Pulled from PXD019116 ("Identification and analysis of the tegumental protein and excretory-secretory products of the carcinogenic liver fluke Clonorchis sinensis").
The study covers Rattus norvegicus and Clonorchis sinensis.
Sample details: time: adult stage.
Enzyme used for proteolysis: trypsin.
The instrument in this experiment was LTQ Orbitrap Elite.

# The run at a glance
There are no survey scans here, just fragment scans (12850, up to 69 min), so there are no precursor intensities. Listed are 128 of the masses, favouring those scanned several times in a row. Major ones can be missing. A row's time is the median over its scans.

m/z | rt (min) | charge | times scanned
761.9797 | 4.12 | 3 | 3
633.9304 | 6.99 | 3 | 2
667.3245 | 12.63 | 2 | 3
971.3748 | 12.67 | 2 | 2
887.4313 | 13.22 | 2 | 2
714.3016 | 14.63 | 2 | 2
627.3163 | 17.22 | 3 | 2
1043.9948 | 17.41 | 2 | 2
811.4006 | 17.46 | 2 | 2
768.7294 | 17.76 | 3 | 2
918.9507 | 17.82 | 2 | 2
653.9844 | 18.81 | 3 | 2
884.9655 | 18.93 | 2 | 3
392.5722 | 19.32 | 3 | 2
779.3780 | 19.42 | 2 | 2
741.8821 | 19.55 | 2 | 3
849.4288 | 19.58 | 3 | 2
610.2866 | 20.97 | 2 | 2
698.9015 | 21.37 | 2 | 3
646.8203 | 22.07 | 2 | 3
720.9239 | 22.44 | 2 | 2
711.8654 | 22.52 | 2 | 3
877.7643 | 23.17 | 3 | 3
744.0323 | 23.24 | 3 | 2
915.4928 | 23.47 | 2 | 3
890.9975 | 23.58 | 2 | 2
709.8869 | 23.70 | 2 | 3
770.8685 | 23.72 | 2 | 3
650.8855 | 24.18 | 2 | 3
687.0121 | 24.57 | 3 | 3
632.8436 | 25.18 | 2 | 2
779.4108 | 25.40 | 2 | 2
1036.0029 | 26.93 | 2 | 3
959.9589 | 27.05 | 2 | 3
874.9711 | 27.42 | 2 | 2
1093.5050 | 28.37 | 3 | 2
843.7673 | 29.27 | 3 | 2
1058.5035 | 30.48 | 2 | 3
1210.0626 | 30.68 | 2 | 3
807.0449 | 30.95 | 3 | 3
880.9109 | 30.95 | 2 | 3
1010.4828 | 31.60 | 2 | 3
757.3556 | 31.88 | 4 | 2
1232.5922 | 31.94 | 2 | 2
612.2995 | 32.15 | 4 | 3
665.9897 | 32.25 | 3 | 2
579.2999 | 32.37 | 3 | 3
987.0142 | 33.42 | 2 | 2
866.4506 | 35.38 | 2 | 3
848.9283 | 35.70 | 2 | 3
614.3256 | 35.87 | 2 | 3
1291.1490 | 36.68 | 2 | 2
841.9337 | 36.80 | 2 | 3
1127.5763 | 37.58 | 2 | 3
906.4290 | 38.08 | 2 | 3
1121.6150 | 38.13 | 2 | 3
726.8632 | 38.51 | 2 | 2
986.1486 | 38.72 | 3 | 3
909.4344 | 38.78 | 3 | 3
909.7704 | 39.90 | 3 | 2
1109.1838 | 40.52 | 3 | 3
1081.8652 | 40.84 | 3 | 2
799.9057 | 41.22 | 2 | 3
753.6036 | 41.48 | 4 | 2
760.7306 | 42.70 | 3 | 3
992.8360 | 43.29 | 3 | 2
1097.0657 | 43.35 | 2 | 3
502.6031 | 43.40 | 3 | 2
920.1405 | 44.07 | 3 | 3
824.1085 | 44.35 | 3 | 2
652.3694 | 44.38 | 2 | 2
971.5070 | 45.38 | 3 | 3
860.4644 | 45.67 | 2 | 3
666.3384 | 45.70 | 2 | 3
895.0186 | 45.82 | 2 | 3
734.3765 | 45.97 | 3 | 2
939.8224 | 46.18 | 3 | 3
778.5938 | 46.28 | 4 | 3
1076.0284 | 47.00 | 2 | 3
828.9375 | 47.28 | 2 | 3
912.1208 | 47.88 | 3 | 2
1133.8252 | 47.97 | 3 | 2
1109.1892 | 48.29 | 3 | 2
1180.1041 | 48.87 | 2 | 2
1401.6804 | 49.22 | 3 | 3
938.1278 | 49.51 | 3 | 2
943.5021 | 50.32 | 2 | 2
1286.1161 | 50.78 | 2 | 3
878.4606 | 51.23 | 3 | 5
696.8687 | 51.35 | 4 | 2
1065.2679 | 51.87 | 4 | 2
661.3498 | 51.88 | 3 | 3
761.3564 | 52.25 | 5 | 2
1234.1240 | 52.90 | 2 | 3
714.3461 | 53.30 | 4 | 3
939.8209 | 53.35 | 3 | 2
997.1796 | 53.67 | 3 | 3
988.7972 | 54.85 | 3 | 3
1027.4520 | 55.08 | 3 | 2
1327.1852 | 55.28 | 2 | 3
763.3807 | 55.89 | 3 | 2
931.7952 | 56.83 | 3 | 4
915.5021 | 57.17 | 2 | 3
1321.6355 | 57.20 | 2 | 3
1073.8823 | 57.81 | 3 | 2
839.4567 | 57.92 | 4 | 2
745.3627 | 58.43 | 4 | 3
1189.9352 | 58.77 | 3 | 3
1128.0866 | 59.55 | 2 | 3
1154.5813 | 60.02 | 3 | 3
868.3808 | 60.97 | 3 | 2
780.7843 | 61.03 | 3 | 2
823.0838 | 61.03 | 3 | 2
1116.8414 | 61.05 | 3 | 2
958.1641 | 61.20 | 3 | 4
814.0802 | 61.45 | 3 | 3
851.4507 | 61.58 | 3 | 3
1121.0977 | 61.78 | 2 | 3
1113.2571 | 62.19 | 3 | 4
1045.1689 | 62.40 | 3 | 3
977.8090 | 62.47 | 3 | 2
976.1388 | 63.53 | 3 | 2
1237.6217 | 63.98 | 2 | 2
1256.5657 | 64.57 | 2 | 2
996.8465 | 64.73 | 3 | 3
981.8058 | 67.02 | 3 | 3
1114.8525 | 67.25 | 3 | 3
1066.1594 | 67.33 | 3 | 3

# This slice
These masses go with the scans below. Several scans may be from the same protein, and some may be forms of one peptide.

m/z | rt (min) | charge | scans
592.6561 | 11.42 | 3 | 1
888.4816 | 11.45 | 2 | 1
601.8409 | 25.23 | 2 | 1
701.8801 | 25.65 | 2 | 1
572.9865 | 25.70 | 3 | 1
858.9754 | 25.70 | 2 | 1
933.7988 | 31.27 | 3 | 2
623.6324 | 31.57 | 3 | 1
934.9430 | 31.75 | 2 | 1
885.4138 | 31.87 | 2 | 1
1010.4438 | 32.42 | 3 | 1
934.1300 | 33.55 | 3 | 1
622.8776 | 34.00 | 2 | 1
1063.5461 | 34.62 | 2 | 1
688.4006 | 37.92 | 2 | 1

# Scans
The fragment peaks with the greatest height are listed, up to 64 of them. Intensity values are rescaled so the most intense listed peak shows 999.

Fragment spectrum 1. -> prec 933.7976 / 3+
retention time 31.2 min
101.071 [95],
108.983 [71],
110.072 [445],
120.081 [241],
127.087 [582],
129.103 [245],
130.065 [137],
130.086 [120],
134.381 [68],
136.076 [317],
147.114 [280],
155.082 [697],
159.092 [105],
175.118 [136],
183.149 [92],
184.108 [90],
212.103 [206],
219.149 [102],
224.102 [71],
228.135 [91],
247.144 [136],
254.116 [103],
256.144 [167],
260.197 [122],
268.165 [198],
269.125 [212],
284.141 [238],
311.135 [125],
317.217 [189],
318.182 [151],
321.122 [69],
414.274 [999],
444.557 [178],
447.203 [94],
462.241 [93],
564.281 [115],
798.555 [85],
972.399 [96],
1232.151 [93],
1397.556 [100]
ID: GPNGSAAGVAAQHSQDFSPWYASVPGLK - uncertain, 60%
Source protein: Pyruvate dehydrogenase E1 component subunit beta (CSKR_103971, A0A8T1M837), if the peptide is right
Ions assigned:
- y4, 414.274
- b2, 155.082
- a2, 127.087
- imm. H, 110.072
- imm. Y, 136.076
- y1, 147.114
- y1-H2O, 129.103
- imm. F, 120.081
- PW internal, 284.141
- b3, 269.125
- PN internal, 212.103
- PGL internal, 268.165
- y3, 317.217
- PW-CO internal, 256.144
- y2, 260.197
- y1-NH3, 130.086
- imm. W, 159.092
- imm. Q, 101.071
- PWY internal, 447.203
- AGV internal, 228.135
- PN-CO internal, 184.108

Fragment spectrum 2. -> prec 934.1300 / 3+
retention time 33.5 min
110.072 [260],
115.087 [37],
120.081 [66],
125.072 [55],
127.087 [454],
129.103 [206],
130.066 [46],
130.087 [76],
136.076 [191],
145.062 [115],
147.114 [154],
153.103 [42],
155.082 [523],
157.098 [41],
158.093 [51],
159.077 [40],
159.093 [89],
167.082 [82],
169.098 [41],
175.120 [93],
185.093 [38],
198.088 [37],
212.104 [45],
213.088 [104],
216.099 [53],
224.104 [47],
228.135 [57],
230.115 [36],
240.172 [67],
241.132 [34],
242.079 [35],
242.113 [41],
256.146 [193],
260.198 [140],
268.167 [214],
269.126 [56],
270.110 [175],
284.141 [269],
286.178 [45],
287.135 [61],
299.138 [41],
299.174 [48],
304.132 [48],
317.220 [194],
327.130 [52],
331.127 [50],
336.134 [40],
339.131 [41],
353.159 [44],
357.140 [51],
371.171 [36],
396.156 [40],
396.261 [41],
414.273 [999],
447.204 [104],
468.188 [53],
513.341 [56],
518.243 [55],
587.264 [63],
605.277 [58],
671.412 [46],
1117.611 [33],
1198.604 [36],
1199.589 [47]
ID: GPN[Deamidated]GSAAGVAAQHSQDFSPWYASVPGLK - probable, 85%
Source protein: Pyruvate dehydrogenase E1 component subunit beta (CSKR_103971, A0A8T1M837)
Ions assigned:
- y4, 414.273
- b2, 155.082
- a2, 127.087
- PW internal, 284.141
- imm. H, 110.072
- PGL internal, 268.167
- y1-H2O, 129.103
- y3, 317.220
- PW-CO internal, 256.146
- imm. Y, 136.076
- b3, 270.110
- y1, 147.114
- y2, 260.198
- GS internal, 145.062
- PN[Deamidated] internal, 213.088
- PWY internal, 447.204
- imm. W, 159.093
- SP-H2O internal, 167.082
- y1-NH3, 130.087
- imm. F, 120.081
- GSAA internal, 287.135
- PWYAS internal, 605.277
- AGV internal, 228.135
- y5, 513.341
- FSPW internal, 518.243
- HSQD internal, 468.188
- SQ internal, 216.099
- b4, 327.130
- PN[Deamidated]GS internal, 357.140
- SQD internal, 331.127
- AAGV internal, 299.174
- y7, 671.412
- SAA-H2O internal, 212.104
- QHS internal, 353.159
- a3, 242.113
- a4, 299.138
- y4-H2O, 396.261
- GV internal, 157.098
- SA internal, 159.077
- b5-H2O, 396.156
- SP internal, 185.093
- SQ-H2O internal, 198.088
- SPW internal, 371.171
- SAA internal, 230.115
- y10, 1117.611

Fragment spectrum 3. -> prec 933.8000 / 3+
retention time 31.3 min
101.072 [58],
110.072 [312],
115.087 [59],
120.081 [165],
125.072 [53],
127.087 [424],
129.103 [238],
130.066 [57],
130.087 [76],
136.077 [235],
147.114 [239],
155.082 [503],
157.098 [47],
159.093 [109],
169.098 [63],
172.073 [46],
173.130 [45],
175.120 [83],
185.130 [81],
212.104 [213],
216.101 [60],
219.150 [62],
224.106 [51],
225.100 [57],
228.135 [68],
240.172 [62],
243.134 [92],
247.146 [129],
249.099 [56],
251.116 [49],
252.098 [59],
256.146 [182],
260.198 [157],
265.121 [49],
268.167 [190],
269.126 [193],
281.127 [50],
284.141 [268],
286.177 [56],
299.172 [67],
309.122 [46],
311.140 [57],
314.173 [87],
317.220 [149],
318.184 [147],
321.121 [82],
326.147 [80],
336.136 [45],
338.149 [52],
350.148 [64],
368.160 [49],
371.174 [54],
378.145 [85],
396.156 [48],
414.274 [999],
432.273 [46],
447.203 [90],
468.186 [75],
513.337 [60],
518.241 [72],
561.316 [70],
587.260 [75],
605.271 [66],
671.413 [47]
Relative to scan 2, this peptide measures about 0.99 Da lighter. The peaks in common include scan 2's b2, y1, y2, y3, y4 and y7. Moved by the same mass: scan 2's b3 to 269.126, b4 to 326.147.
ID: GPNGSAAGVAAQHSQDFSPWYASVPGLK - probable, 90%
Source protein: Pyruvate dehydrogenase E1 component subunit beta (CSKR_103971, A0A8T1M837)
Ions assigned:
- y4, 414.274
- b2, 155.082
- a2, 127.087
- imm. H, 110.072
- PW internal, 284.141
- y1, 147.114
- y1-H2O, 129.103
- imm. Y, 136.077
- PN internal, 212.104
- b3, 269.126
- PGL internal, 268.167
- PW-CO internal, 256.146
- imm. F, 120.081
- y2, 260.198
- y3, 317.220
- imm. W, 159.093
- PWY internal, 447.203
- b4, 326.147
- y1-NH3, 130.087
- HSQD internal, 468.186
- FSPW internal, 518.241
- AGV internal, 228.135
- AAGV internal, 299.172
- PWYAS internal, 605.271
- SQ internal, 216.101
- b3-NH3, 252.098
- imm. Q, 101.072
- HS internal, 225.100
- SPW internal, 371.174
- b3-H2O, 251.116
- b5-NH3, 396.156
- GV internal, 157.098
- y7, 671.413
- NG internal, 172.073
- b4-NH3, 309.122

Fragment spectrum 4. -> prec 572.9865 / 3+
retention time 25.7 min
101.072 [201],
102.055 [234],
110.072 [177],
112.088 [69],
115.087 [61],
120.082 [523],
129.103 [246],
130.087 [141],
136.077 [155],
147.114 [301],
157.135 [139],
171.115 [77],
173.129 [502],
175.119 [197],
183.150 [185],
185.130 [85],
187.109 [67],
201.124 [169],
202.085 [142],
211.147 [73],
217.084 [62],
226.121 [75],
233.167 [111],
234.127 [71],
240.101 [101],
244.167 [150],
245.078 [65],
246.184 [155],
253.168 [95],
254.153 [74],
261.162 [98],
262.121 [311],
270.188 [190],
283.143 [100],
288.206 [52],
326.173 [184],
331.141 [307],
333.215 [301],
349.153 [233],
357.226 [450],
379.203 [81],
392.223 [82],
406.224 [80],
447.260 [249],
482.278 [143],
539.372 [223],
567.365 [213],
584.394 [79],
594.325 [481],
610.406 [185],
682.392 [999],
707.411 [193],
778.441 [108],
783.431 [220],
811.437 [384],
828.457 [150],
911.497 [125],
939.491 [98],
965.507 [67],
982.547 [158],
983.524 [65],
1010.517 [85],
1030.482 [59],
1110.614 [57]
ID: SLRPLDEQAIFNSVK - secure, 99%
Source protein: Pyruvate dehydrogenase E1 component subunit beta (CSKR_103971, A0A8T1M837)
Ions assigned:
- b6, 682.392
- imm. F, 120.082
- a2, 173.129
- y5, 594.325
- b3, 357.226
- b7, 811.437
- FN internal, 262.121
- FNS-H2O internal, 331.141
- y3, 333.215
- y1, 147.114
- y4, 447.260
- y1-H2O, 129.103
- imm. E, 102.055
- FNS internal, 349.153
- a5, 539.372
- b5, 567.365
- imm. Q, 101.072
- y6, 707.411
- PL-CO internal, 183.150
- PLD internal, 326.173
- b2, 201.124
- y2, 246.184
- RPLD internal, 482.278
- NS internal, 202.085
- y1-NH3, 130.087
- AI-CO internal, 157.135
- a8, 911.497
- IF-CO internal, 233.167
- y7, 778.441
- b8, 939.491
- IF internal, 261.162
- AI internal, 185.130
- b9, 1010.517
- b7++, 406.224
- PL internal, 211.147
- FN-CO internal, 234.127
- imm. R-NH3, 112.088
- SV internal, 187.109
- DE internal, 245.078
- DE-CO internal, 217.084

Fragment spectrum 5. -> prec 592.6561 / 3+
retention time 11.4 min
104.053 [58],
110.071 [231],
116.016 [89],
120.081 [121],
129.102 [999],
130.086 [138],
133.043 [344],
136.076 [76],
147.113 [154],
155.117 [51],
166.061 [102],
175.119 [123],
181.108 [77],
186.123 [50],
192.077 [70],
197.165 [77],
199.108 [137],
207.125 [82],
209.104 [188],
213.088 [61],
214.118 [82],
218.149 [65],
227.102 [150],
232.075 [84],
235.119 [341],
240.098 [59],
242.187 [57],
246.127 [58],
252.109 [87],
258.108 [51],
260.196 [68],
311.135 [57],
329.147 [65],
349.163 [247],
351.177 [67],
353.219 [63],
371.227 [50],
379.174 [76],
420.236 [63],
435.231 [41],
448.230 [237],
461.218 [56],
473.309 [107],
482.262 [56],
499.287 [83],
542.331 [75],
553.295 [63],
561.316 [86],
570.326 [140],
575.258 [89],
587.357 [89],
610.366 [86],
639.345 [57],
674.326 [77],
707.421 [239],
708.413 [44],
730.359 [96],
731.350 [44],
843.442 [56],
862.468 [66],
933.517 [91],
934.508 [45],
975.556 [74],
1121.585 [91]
ID: KLEQAC[Carbamidomethyl]IPEPHNVIK - secure, 99%
Source protein: Pyruvate dehydrogenase E1 component subunit beta (CSKR_103971, A0A8T1M837)
Ions assigned:
- y1-H2O, 129.102
- imm. C(cam), 133.043
- PHN internal, 349.163
- y6, 707.421
- PHNV internal, 448.230
- imm. H, 110.071
- y1, 147.113
- b5, 570.326
- y1-NH3, 130.086
- y4, 473.309
- b6, 730.359
- y8, 933.517
- PEPHN internal, 575.258
- PHNVI internal, 561.316
- y5, 610.366
- b4, 499.287
- PEPHNV internal, 674.326
- a5, 542.331
- y2, 260.196
- HNV internal, 351.177
- EQA internal, 329.147
- b3-H2O, 353.219
- b5-NH3, 553.295
- b2, 242.187
- y11++, 639.345
- EQA-H2O internal, 311.135
- b7, 843.442
- b4-NH3, 482.262
- PEPH internal, 461.218
- b3, 371.227

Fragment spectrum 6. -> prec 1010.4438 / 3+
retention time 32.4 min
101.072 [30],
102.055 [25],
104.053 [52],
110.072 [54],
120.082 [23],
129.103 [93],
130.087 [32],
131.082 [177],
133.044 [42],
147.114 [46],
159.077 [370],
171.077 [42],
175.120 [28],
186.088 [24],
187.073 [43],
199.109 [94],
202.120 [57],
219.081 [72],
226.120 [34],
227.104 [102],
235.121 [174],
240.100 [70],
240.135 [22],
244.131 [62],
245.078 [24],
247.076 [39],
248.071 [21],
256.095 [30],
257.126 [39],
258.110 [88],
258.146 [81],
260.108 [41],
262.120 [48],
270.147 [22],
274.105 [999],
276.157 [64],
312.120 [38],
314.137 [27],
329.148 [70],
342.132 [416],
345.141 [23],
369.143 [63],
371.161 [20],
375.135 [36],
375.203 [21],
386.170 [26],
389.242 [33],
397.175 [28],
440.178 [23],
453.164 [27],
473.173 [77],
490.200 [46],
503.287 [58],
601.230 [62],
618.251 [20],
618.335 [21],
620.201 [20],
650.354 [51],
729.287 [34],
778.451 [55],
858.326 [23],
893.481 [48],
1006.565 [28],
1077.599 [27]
ID: SADMPEDMQQEAADC[Carbamidomethyl]SGEALDKFNIEK - probable, 90%
Source protein: Dynein light chain (CLF_105762, G7YE60)
Ions assigned:
- b3, 274.105
- PED internal, 342.132
- b2, 159.077
- a2, 131.082
- PE internal, 227.104
- PE-CO internal, 199.109
- y1-H2O, 129.103
- QE internal, 258.110
- y2-H2O, 258.146
- DMPE internal, 473.173
- DM-CO internal, 219.081
- QE-H2O internal, 240.100
- QEA internal, 329.148
- y2, 276.157
- DK internal, 244.131
- PEDMQ internal, 601.230
- y4, 503.287
- y6, 778.451
- imm. M, 104.053
- y5, 650.354
- FN internal, 262.120
- y7, 893.481
- y1, 147.114
- AD internal, 187.073
- imm. C(cam), 133.044
- MQ internal, 260.108
- DM internal, 247.076
- QQ internal, 257.126
- DMQ internal, 375.135
- PEDMQQ internal, 729.287
- y3, 389.242
- y1-NH3, 130.087
- b3-H2O, 256.095
- imm. Q, 101.072
- y8, 1006.565
- y9, 1077.599
- QQE internal, 386.170
- imm. E, 102.055
- ED internal, 245.078
- imm. F, 120.082
- SGEA internal, 345.141
- FNI internal, 375.203
- C[Carbamidomethyl]S internal, 248.071

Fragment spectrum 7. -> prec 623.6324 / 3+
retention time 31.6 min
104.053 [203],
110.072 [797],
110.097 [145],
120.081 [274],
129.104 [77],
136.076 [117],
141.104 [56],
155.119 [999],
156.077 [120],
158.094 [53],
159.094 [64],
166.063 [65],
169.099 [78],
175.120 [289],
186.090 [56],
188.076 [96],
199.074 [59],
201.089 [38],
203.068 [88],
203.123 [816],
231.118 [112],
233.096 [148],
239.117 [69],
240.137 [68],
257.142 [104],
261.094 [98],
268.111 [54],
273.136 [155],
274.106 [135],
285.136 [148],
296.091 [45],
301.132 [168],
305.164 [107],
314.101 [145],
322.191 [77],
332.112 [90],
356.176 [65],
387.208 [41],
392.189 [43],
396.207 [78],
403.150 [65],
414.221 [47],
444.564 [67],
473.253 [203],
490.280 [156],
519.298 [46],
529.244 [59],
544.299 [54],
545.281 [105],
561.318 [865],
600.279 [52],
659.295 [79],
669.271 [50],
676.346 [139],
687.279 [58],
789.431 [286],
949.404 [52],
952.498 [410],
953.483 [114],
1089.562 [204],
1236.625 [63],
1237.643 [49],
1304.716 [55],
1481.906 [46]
ID: VMESDAFHYLDAPAFR - secure, 99%
Source protein: Pyruvate dehydrogenase E1 component subunit beta (CSKR_103971, A0A8T1M837)
Ions assigned:
- y5, 561.318
- a2, 203.123
- imm. H, 110.072
- y8, 952.498
- y1, 175.120
- y7, 789.431
- imm. F, 120.081
- y9, 1089.562
- imm. M, 104.053
- y4-NH3, 473.253
- HY internal, 301.132
- y4, 490.280
- HY-CO internal, 273.136
- FH internal, 285.136
- ME-CO internal, 233.096
- ESD-H2O internal, 314.101
- y6, 676.346
- SDA internal, 274.106
- imm. Y, 136.076
- b2, 231.118
- y2-NH3, 305.164
- y9++, 545.281
- FH-CO internal, 257.142
- ME internal, 261.094
- ESD internal, 332.112
- SD internal, 203.068
- AP internal, 169.099
- y2, 322.191
- APA internal, 240.137
- AFH internal, 356.176
- ESDA internal, 403.150
- y10, 1236.625
- HYLD internal, 529.244
- AP-CO internal, 141.104
- y1-NH3, 158.094
- APAF internal, 387.208

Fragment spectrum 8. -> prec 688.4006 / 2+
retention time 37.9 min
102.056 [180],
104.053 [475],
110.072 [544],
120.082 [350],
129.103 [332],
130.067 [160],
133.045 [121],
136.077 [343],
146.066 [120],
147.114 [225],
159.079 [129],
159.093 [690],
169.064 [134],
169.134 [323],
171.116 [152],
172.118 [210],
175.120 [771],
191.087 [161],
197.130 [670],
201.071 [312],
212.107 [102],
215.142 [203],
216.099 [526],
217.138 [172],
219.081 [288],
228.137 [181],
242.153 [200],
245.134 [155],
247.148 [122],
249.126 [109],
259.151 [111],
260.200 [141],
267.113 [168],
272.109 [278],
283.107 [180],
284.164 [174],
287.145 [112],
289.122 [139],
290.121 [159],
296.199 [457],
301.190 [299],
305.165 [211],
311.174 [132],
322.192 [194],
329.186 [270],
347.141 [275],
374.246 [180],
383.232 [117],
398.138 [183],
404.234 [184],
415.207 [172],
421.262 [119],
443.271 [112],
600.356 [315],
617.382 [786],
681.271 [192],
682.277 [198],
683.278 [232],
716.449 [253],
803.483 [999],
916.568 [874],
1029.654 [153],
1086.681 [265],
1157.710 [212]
ID: MSAGLISVPVVFR - secure, 99%
Source protein: Pyruvate dehydrogenase E1 component subunit beta (CSKR_103971, A0A8T1M837)
Ions assigned:
- y7, 803.483
- y8, 916.568
- y5, 617.382
- y1, 175.120
- VP internal, 197.130
- SAG internal, 216.099
- imm. M, 104.053
- VPV internal, 296.199
- imm. F, 120.082
- VP-CO internal, 169.134
- y5-NH3, 600.356
- b2-H2O, 201.071
- b2, 219.081
- b3-H2O, 272.109
- b4, 347.141
- SAGL internal, 329.186
- y10, 1086.681
- y6, 716.449
- y11, 1157.710
- y2-NH3, 305.165
- AGL internal, 242.153
- y2, 322.192
- y3-NH3, 404.234
- SVP internal, 284.164
- a2, 191.087
- b3, 290.121
- y9, 1029.654
- GL internal, 171.116
- SA internal, 159.079
- VF internal, 247.148
- y3, 421.262
- SVPV internal, 383.232
- PVVF internal, 443.271

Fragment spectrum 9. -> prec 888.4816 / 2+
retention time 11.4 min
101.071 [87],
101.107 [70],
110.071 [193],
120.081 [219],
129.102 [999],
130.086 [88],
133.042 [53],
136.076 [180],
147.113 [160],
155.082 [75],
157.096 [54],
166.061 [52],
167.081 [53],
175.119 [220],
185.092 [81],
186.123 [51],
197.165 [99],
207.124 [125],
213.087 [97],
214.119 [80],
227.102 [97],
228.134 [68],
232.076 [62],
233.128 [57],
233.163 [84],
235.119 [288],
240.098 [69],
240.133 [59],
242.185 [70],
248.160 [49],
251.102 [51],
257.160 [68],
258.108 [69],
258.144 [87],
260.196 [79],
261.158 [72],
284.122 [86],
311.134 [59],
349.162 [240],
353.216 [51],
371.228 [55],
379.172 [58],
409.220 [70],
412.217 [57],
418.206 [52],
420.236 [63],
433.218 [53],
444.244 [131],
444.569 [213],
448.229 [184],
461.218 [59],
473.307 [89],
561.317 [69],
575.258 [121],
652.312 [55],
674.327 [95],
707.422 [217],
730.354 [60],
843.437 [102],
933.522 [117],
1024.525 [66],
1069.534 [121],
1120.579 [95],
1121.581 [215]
Same neutral mass as scan 5, at another charge and at about the same time. The peaks in common include that scan's b3, b6, b7, y1, y2, y4, y6 and y8.
ID: KLEQAC[Carbamidomethyl]IPEPHNVIK - secure, 99%
Source protein: Pyruvate dehydrogenase E1 component subunit beta (CSKR_103971, A0A8T1M837)
Ions assigned:
- y1-H2O, 129.102
- PHN internal, 349.162
- y6, 707.422
- imm. H, 110.071
- PHNV internal, 448.229
- y1, 147.113
- PEPHN internal, 575.258
- b9, 1069.534
- y8, 933.522
- b7, 843.437
- PEPHNV internal, 674.327
- y4, 473.307
- y1-NH3, 130.086
- imm. Q, 101.071
- y2, 260.196
- a1, 101.107
- b2, 242.185
- PHNVI internal, 561.317
- b6, 730.354
- b3, 371.228
- imm. C(cam), 133.042
- b3-H2O, 353.216

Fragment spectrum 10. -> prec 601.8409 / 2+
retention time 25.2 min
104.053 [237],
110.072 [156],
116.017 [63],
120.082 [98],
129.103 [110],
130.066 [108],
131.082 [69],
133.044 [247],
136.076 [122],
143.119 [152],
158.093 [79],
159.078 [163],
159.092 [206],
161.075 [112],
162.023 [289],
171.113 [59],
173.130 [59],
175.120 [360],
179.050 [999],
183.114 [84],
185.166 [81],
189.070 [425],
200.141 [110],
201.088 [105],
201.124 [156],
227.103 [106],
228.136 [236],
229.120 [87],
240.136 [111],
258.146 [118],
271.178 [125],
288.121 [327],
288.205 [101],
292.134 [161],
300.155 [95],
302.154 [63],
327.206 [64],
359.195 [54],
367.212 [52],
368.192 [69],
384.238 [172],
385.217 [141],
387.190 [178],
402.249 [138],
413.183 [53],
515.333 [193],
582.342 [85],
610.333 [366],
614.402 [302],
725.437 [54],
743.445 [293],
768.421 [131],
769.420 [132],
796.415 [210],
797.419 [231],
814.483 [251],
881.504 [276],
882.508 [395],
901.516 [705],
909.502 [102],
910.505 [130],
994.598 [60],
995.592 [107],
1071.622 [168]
ID: MGISAEVINLR - secure, 99%
Source protein: Pyruvate dehydrogenase E1 component subunit beta (CSKR_103971, A0A8T1M837)
Ions assigned:
- y8, 901.516
- b2, 189.070
- y1, 175.120
- SAE internal, 288.121
- y5, 614.402
- y6, 743.445
- y7, 814.483
- imm. M, 104.053
- y4, 515.333
- SAEV internal, 387.190
- y3-H2O, 384.238
- y10, 1071.622
- y3, 402.249
- y2-NH3, 271.178
- GIS internal, 258.146
- a2, 161.075
- GIS-H2O internal, 240.136
- y2, 288.205
- AEV internal, 300.155
- y1-NH3, 158.093
- VIN internal, 327.206
- b3, 302.154
- y6-H2O, 725.437

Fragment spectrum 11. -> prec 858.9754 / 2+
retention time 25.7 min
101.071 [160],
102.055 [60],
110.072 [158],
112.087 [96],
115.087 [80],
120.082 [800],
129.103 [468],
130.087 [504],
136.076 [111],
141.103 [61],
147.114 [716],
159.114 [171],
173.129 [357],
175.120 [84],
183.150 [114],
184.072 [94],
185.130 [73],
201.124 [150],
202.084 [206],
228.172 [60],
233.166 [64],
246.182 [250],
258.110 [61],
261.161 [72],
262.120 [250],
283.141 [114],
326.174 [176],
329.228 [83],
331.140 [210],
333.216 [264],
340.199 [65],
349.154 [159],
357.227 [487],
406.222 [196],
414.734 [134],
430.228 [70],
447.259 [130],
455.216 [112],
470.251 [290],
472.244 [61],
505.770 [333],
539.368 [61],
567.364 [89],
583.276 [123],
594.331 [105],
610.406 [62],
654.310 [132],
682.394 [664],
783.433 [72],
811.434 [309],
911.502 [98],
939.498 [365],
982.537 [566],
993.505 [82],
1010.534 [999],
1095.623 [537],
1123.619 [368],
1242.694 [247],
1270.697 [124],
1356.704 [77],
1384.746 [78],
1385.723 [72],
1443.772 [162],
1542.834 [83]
The same neutral mass as scan 4, at another charge and at about the same time. Shared peaks include scan 4's b7++, b8, b9, y1, y2, y3, y4 and y5.
ID: SLRPLDEQAIFNSVK - secure, 99%
Source protein: Pyruvate dehydrogenase E1 component subunit beta (CSKR_103971, A0A8T1M837)
Ions assigned:
- b9, 1010.534
- imm. F, 120.082
- y1, 147.114
- b6, 682.394
- a9, 982.537
- a10, 1095.623
- y1-NH3, 130.087
- b3, 357.227
- y1-H2O, 129.103
- b10, 1123.619
- b8, 939.498
- a2, 173.129
- b9++, 505.770
- b7, 811.434
- b8++, 470.251
- y3, 333.216
- y2, 246.182
- FN internal, 262.120
- a11, 1242.694
- FNS-H2O internal, 331.140
- NS internal, 202.084
- b7++, 406.222
- PLD internal, 326.174
- imm. Q, 101.071
- FNS internal, 349.154
- b2, 201.124
- PLDEQA internal, 654.310
- y4, 447.259
- b11, 1270.697
- PLDEQ internal, 583.276
- PLDE internal, 455.216
- y5, 594.331
- a8, 911.502
- imm. R-NH3, 112.087
- NS-H2O internal, 184.072
- b5, 567.364
- a3, 329.228
- b9-NH3, 993.505
- AI internal, 185.130
- IF internal, 261.161
- y4-NH3, 430.228
- b3-NH3, 340.199
- IF-CO internal, 233.166
- EQ internal, 258.110
- a5, 539.368
- imm. E, 102.055
- y2-H2O, 228.172

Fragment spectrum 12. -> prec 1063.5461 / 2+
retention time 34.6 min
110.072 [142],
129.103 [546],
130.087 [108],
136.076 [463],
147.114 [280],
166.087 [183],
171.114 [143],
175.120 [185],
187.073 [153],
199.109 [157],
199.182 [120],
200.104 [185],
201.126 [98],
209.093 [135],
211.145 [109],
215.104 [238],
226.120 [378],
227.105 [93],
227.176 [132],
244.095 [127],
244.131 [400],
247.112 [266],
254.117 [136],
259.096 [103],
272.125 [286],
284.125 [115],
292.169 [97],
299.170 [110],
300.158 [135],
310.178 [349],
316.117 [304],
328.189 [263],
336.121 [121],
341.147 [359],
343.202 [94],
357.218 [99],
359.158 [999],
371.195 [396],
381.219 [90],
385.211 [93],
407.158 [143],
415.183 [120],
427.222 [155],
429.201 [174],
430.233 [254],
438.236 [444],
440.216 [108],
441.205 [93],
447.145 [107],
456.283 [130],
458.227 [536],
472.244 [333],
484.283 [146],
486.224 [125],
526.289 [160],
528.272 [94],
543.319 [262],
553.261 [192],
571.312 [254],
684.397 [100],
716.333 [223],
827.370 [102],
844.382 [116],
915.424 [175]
ID: DKDVIILGEEVAQYDGAYK - secure, 99%
Source protein: Pyruvate dehydrogenase E1 component subunit beta (CSKR_103971, A0A8T1M837)
Ions assigned:
- b3, 359.158
- y1-H2O, 129.103
- b4, 458.227
- imm. Y, 136.076
- y4, 438.236
- b2, 244.131
- b2-H2O, 226.120
- b3-H2O, 341.147
- y2, 310.178
- GEE internal, 316.117
- y1, 147.114
- DVI internal, 328.189
- a5, 543.319
- a4, 430.233
- b5, 571.312
- DV internal, 215.104
- y6, 716.333
- y5, 553.261
- AQ internal, 200.104
- y8, 915.424
- LGEE internal, 429.201
- GE internal, 187.073
- LG internal, 171.114
- QYD internal, 407.158
- LGE internal, 300.158
- II internal, 227.176
- KDVI internal, 456.283
- DGA internal, 244.095
- YDG internal, 336.121
- GEEV internal, 415.183
- II-CO internal, 199.182
- y7, 844.382
- y1-NH3, 130.087
- b4-H2O, 440.216
- EE internal, 259.096
- b6, 684.397
- y2-H2O, 292.169
- KDV internal, 343.202
- b4-NH3, 441.205
- b2-NH3, 227.105
- y3, 381.219

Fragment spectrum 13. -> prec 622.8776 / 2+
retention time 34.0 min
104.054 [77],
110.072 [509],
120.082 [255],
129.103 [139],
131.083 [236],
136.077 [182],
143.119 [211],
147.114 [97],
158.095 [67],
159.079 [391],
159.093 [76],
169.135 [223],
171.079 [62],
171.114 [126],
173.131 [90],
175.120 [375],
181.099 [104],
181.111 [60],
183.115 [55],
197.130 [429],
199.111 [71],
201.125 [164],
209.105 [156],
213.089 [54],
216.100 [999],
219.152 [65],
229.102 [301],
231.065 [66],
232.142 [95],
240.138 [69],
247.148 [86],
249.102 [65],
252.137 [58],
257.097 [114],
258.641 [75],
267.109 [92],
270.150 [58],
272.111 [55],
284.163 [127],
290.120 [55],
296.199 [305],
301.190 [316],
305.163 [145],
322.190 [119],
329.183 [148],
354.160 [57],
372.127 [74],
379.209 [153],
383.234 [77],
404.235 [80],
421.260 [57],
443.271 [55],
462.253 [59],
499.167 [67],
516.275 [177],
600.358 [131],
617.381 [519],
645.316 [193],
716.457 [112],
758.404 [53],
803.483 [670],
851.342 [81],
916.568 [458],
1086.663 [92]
Against scan 8, the neutral mass is about 131.05 Da lighter. Recurring here: that scan's y1, y2, y3, y5, y6, y7 and y8. Moved by the same mass: scan 8's b3 to 159.079 (b2 here), b4 to 216.100 (b3 here).
ID: SAGLISVPVVFR - secure, 99%
Source protein: Pyruvate dehydrogenase E1 component subunit beta (CSKR_103971, A0A8T1M837)
Ions assigned:
- b3, 216.100
- y7, 803.483
- y5, 617.381
- y8, 916.568
- VP internal, 197.130
- b2, 159.079
- y1, 175.120
- a4, 301.190
- VPV internal, 296.199
- imm. F, 120.082
- a2, 131.083
- VP-CO internal, 169.135
- GL-CO internal, 143.119
- IS internal, 201.125
- b4, 329.183
- y2-NH3, 305.163
- y5-NH3, 600.358
- SVP internal, 284.163
- GL internal, 171.114
- y2, 322.190
- y6, 716.457
- IS-CO internal, 173.131
- VF internal, 247.148
- y3-NH3, 404.235
- SVPV internal, 383.234
- y1-NH3, 158.095
- VF-CO internal, 219.152
- y3, 421.260
- PVVF internal, 443.271
- IS-H2O internal, 183.115

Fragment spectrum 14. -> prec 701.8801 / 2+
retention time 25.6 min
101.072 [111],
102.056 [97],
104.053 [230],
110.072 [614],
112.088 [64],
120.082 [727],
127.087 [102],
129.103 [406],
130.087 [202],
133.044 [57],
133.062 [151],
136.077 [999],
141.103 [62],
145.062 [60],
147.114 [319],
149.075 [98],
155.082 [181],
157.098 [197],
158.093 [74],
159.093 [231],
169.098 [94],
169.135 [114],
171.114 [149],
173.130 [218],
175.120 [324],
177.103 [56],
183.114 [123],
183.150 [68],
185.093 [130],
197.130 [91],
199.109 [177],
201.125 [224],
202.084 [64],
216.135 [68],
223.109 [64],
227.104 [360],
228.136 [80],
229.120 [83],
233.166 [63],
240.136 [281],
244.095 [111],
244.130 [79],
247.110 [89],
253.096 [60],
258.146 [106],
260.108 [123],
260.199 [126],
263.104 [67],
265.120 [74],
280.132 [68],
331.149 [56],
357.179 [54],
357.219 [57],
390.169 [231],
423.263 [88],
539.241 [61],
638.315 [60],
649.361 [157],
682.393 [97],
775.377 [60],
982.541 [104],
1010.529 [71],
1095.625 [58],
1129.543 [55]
Compared with scan 11, the neutral mass is about 314.19 Da lighter. Recurring here: scan 11's b2, b6 and b9.
ID: SLRPLDEQAIFN - favoured, 80%
Source protein: Pyruvate dehydrogenase E1 component subunit beta (CSKR_103971, A0A8T1M837), if the peptide is right
Ions assigned:
- imm. F, 120.082
- b2, 201.125
- a2, 173.130
- y1, 133.062
- b2-H2O, 183.114
- imm. Q, 101.072
- a9, 982.541
- b6, 682.393
- imm. E, 102.056
- b9, 1010.529
- y2, 280.132
- y2-NH3, 263.104
- imm. R-NH3, 112.088

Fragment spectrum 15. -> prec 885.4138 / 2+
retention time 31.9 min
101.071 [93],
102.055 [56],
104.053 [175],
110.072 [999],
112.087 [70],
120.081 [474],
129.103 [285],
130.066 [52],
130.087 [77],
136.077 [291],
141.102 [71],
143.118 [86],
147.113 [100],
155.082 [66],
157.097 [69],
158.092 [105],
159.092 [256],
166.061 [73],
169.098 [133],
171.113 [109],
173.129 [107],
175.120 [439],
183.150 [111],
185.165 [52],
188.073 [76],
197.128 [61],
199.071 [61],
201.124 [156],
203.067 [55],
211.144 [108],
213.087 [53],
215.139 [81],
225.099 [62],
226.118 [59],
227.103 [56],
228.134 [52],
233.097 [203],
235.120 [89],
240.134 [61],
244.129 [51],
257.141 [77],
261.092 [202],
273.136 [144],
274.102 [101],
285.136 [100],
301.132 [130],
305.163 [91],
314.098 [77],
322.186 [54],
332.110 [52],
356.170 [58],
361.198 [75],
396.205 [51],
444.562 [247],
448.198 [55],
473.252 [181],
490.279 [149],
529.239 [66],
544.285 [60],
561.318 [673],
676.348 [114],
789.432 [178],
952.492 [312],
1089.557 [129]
Compared with scan 7, this peptide measures about 99.06 Da lighter. Recurring here: that scan's y1, y2, y4, y5, y6, y7, y8 and y9.
ID: MESDAFHYLDAPAFR - secure, 99%
Source protein: Pyruvate dehydrogenase E1 component subunit beta (CSKR_103971, A0A8T1M837)
Ions assigned:
- imm. H, 110.072
- y5, 561.318
- imm. F, 120.081
- y1, 175.120
- y8, 952.492
- imm. Y, 136.077
- a2, 233.097
- b2, 261.092
- y4-NH3, 473.252
- y7, 789.432
- imm. M, 104.053
- y4, 490.279
- HY-CO internal, 273.136
- AP internal, 169.098
- HY internal, 301.132
- y9, 1089.557
- y6, 676.348
- y1-NH3, 158.092
- SDA internal, 274.102
- FH internal, 285.136
- y2-NH3, 305.163
- FH-CO internal, 257.141
- ESD-H2O internal, 314.098
- AP-CO internal, 141.102
- imm. R-NH3, 112.087
- APA internal, 240.134
- y5-NH3, 544.285
- imm. E, 102.055
- FHY internal, 448.198
- SD internal, 203.067
- y2, 322.186
- ESD internal, 332.110

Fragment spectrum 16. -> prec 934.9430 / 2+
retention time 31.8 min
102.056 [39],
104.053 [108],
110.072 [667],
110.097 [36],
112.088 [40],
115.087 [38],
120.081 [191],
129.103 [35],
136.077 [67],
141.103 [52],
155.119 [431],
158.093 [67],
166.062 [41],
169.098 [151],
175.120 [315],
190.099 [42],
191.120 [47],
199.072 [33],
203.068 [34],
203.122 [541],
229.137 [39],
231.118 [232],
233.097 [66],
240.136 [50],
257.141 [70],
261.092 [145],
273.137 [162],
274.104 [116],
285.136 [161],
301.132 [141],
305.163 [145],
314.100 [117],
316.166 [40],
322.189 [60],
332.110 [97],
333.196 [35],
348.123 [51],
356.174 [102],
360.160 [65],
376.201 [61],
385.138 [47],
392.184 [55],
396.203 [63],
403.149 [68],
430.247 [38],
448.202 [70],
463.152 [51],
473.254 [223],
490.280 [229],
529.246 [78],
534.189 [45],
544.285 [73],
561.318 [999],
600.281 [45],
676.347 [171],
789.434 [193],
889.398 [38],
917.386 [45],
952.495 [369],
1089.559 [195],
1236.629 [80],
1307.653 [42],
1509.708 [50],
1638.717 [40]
The same neutral mass as scan 7, in a different charge state and at about the same time. The peaks in common include that scan's y2, y4, y5, y6, y7, y8, y9 and y10.
ID: VMESDAFHYLDAPAFR - secure, 99%
Source protein: Pyruvate dehydrogenase E1 component subunit beta (CSKR_103971, A0A8T1M837)
Ions assigned:
- y5, 561.318
- imm. H, 110.072
- a2, 203.122
- y8, 952.495
- y1, 175.120
- b2, 231.118
- y4, 490.280
- y4-NH3, 473.254
- y9, 1089.559
- y7, 789.434
- imm. F, 120.081
- y6, 676.347
- HY-CO internal, 273.137
- FH internal, 285.136
- AP internal, 169.098
- ME internal, 261.092
- y2-NH3, 305.163
- HY internal, 301.132
- ESD-H2O internal, 314.100
- SDA internal, 274.104
- imm. M, 104.053
- AFH internal, 356.174
- ESD internal, 332.110
- y10, 1236.629
- HYLD internal, 529.246
- y5-NH3, 544.285
- FH-CO internal, 257.141
- FHY internal, 448.202
- ESDA internal, 403.149
- imm. Y, 136.077
- y1-NH3, 158.093
- ME-CO internal, 233.097
- b3, 360.160
- y3-NH3, 376.201
- y2, 322.189
- YLD internal, 392.184
- AP-CO internal, 141.103
- MES internal, 348.123
- MESD internal, 463.152
- y13, 1509.708
- APA internal, 240.136
- b8, 917.386
- y11, 1307.653
- imm. R-NH3, 112.088
- PAF internal, 316.166
- imm. E, 102.056
- a8, 889.398
- SD internal, 203.068

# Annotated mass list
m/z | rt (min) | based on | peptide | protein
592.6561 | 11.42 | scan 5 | KLEQAC[Carbamidomethyl]IPEPHNVIK | Pyruvate dehydrogenase E1 component subunit beta (A0A8T1M837)
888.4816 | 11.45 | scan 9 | KLEQAC[Carbamidomethyl]IPEPHNVIK | Pyruvate dehydrogenase E1 component subunit beta (A0A8T1M837)
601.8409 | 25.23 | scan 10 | MGISAEVINLR | Pyruvate dehydrogenase E1 component subunit beta (A0A8T1M837)
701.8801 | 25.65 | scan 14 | SLRPLDEQAIFN (uncertain) | Pyruvate dehydrogenase E1 component subunit beta (A0A8T1M837), if the peptide is right
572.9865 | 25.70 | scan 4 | SLRPLDEQAIFNSVK | Pyruvate dehydrogenase E1 component subunit beta (A0A8T1M837)
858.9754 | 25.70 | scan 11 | SLRPLDEQAIFNSVK | Pyruvate dehydrogenase E1 component subunit beta (A0A8T1M837)
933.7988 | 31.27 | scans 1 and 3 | GPNGSAAGVAAQHSQDFSPWYASVPGLK | Pyruvate dehydrogenase E1 component subunit beta (A0A8T1M837)
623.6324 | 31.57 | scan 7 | VMESDAFHYLDAPAFR | Pyruvate dehydrogenase E1 component subunit beta (A0A8T1M837)
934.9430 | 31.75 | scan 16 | VMESDAFHYLDAPAFR | Pyruvate dehydrogenase E1 component subunit beta (A0A8T1M837)
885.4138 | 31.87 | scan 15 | MESDAFHYLDAPAFR | Pyruvate dehydrogenase E1 component subunit beta (A0A8T1M837)
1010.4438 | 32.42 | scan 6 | SADMPEDMQQEAADC[Carbamidomethyl]SGEALDKFNIEK | Dynein light chain (G7YE60)
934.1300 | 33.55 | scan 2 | GPN[Deamidated]GSAAGVAAQHSQDFSPWYASVPGLK | Pyruvate dehydrogenase E1 component subunit beta (A0A8T1M837)
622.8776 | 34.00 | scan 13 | SAGLISVPVVFR | Pyruvate dehydrogenase E1 component subunit beta (A0A8T1M837)
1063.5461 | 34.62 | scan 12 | DKDVIILGEEVAQYDGAYK | Pyruvate dehydrogenase E1 component subunit beta (A0A8T1M837)
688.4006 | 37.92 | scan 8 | MSAGLISVPVVFR | Pyruvate dehydrogenase E1 component subunit beta (A0A8T1M837)

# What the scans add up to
- Scans 2, 3, 4, 5, 7, 8, 9, 10, 11, 12, 13, 15 and 16: 9 peptides of Pyruvate dehydrogenase E1 component subunit beta (CSKR_103971, A0A8T1M837). These scans cover residues 51-69, 134-174, 260-285, 310-325 and 338-352 of its 361 residues. Scans 1 and 14 may belong here too.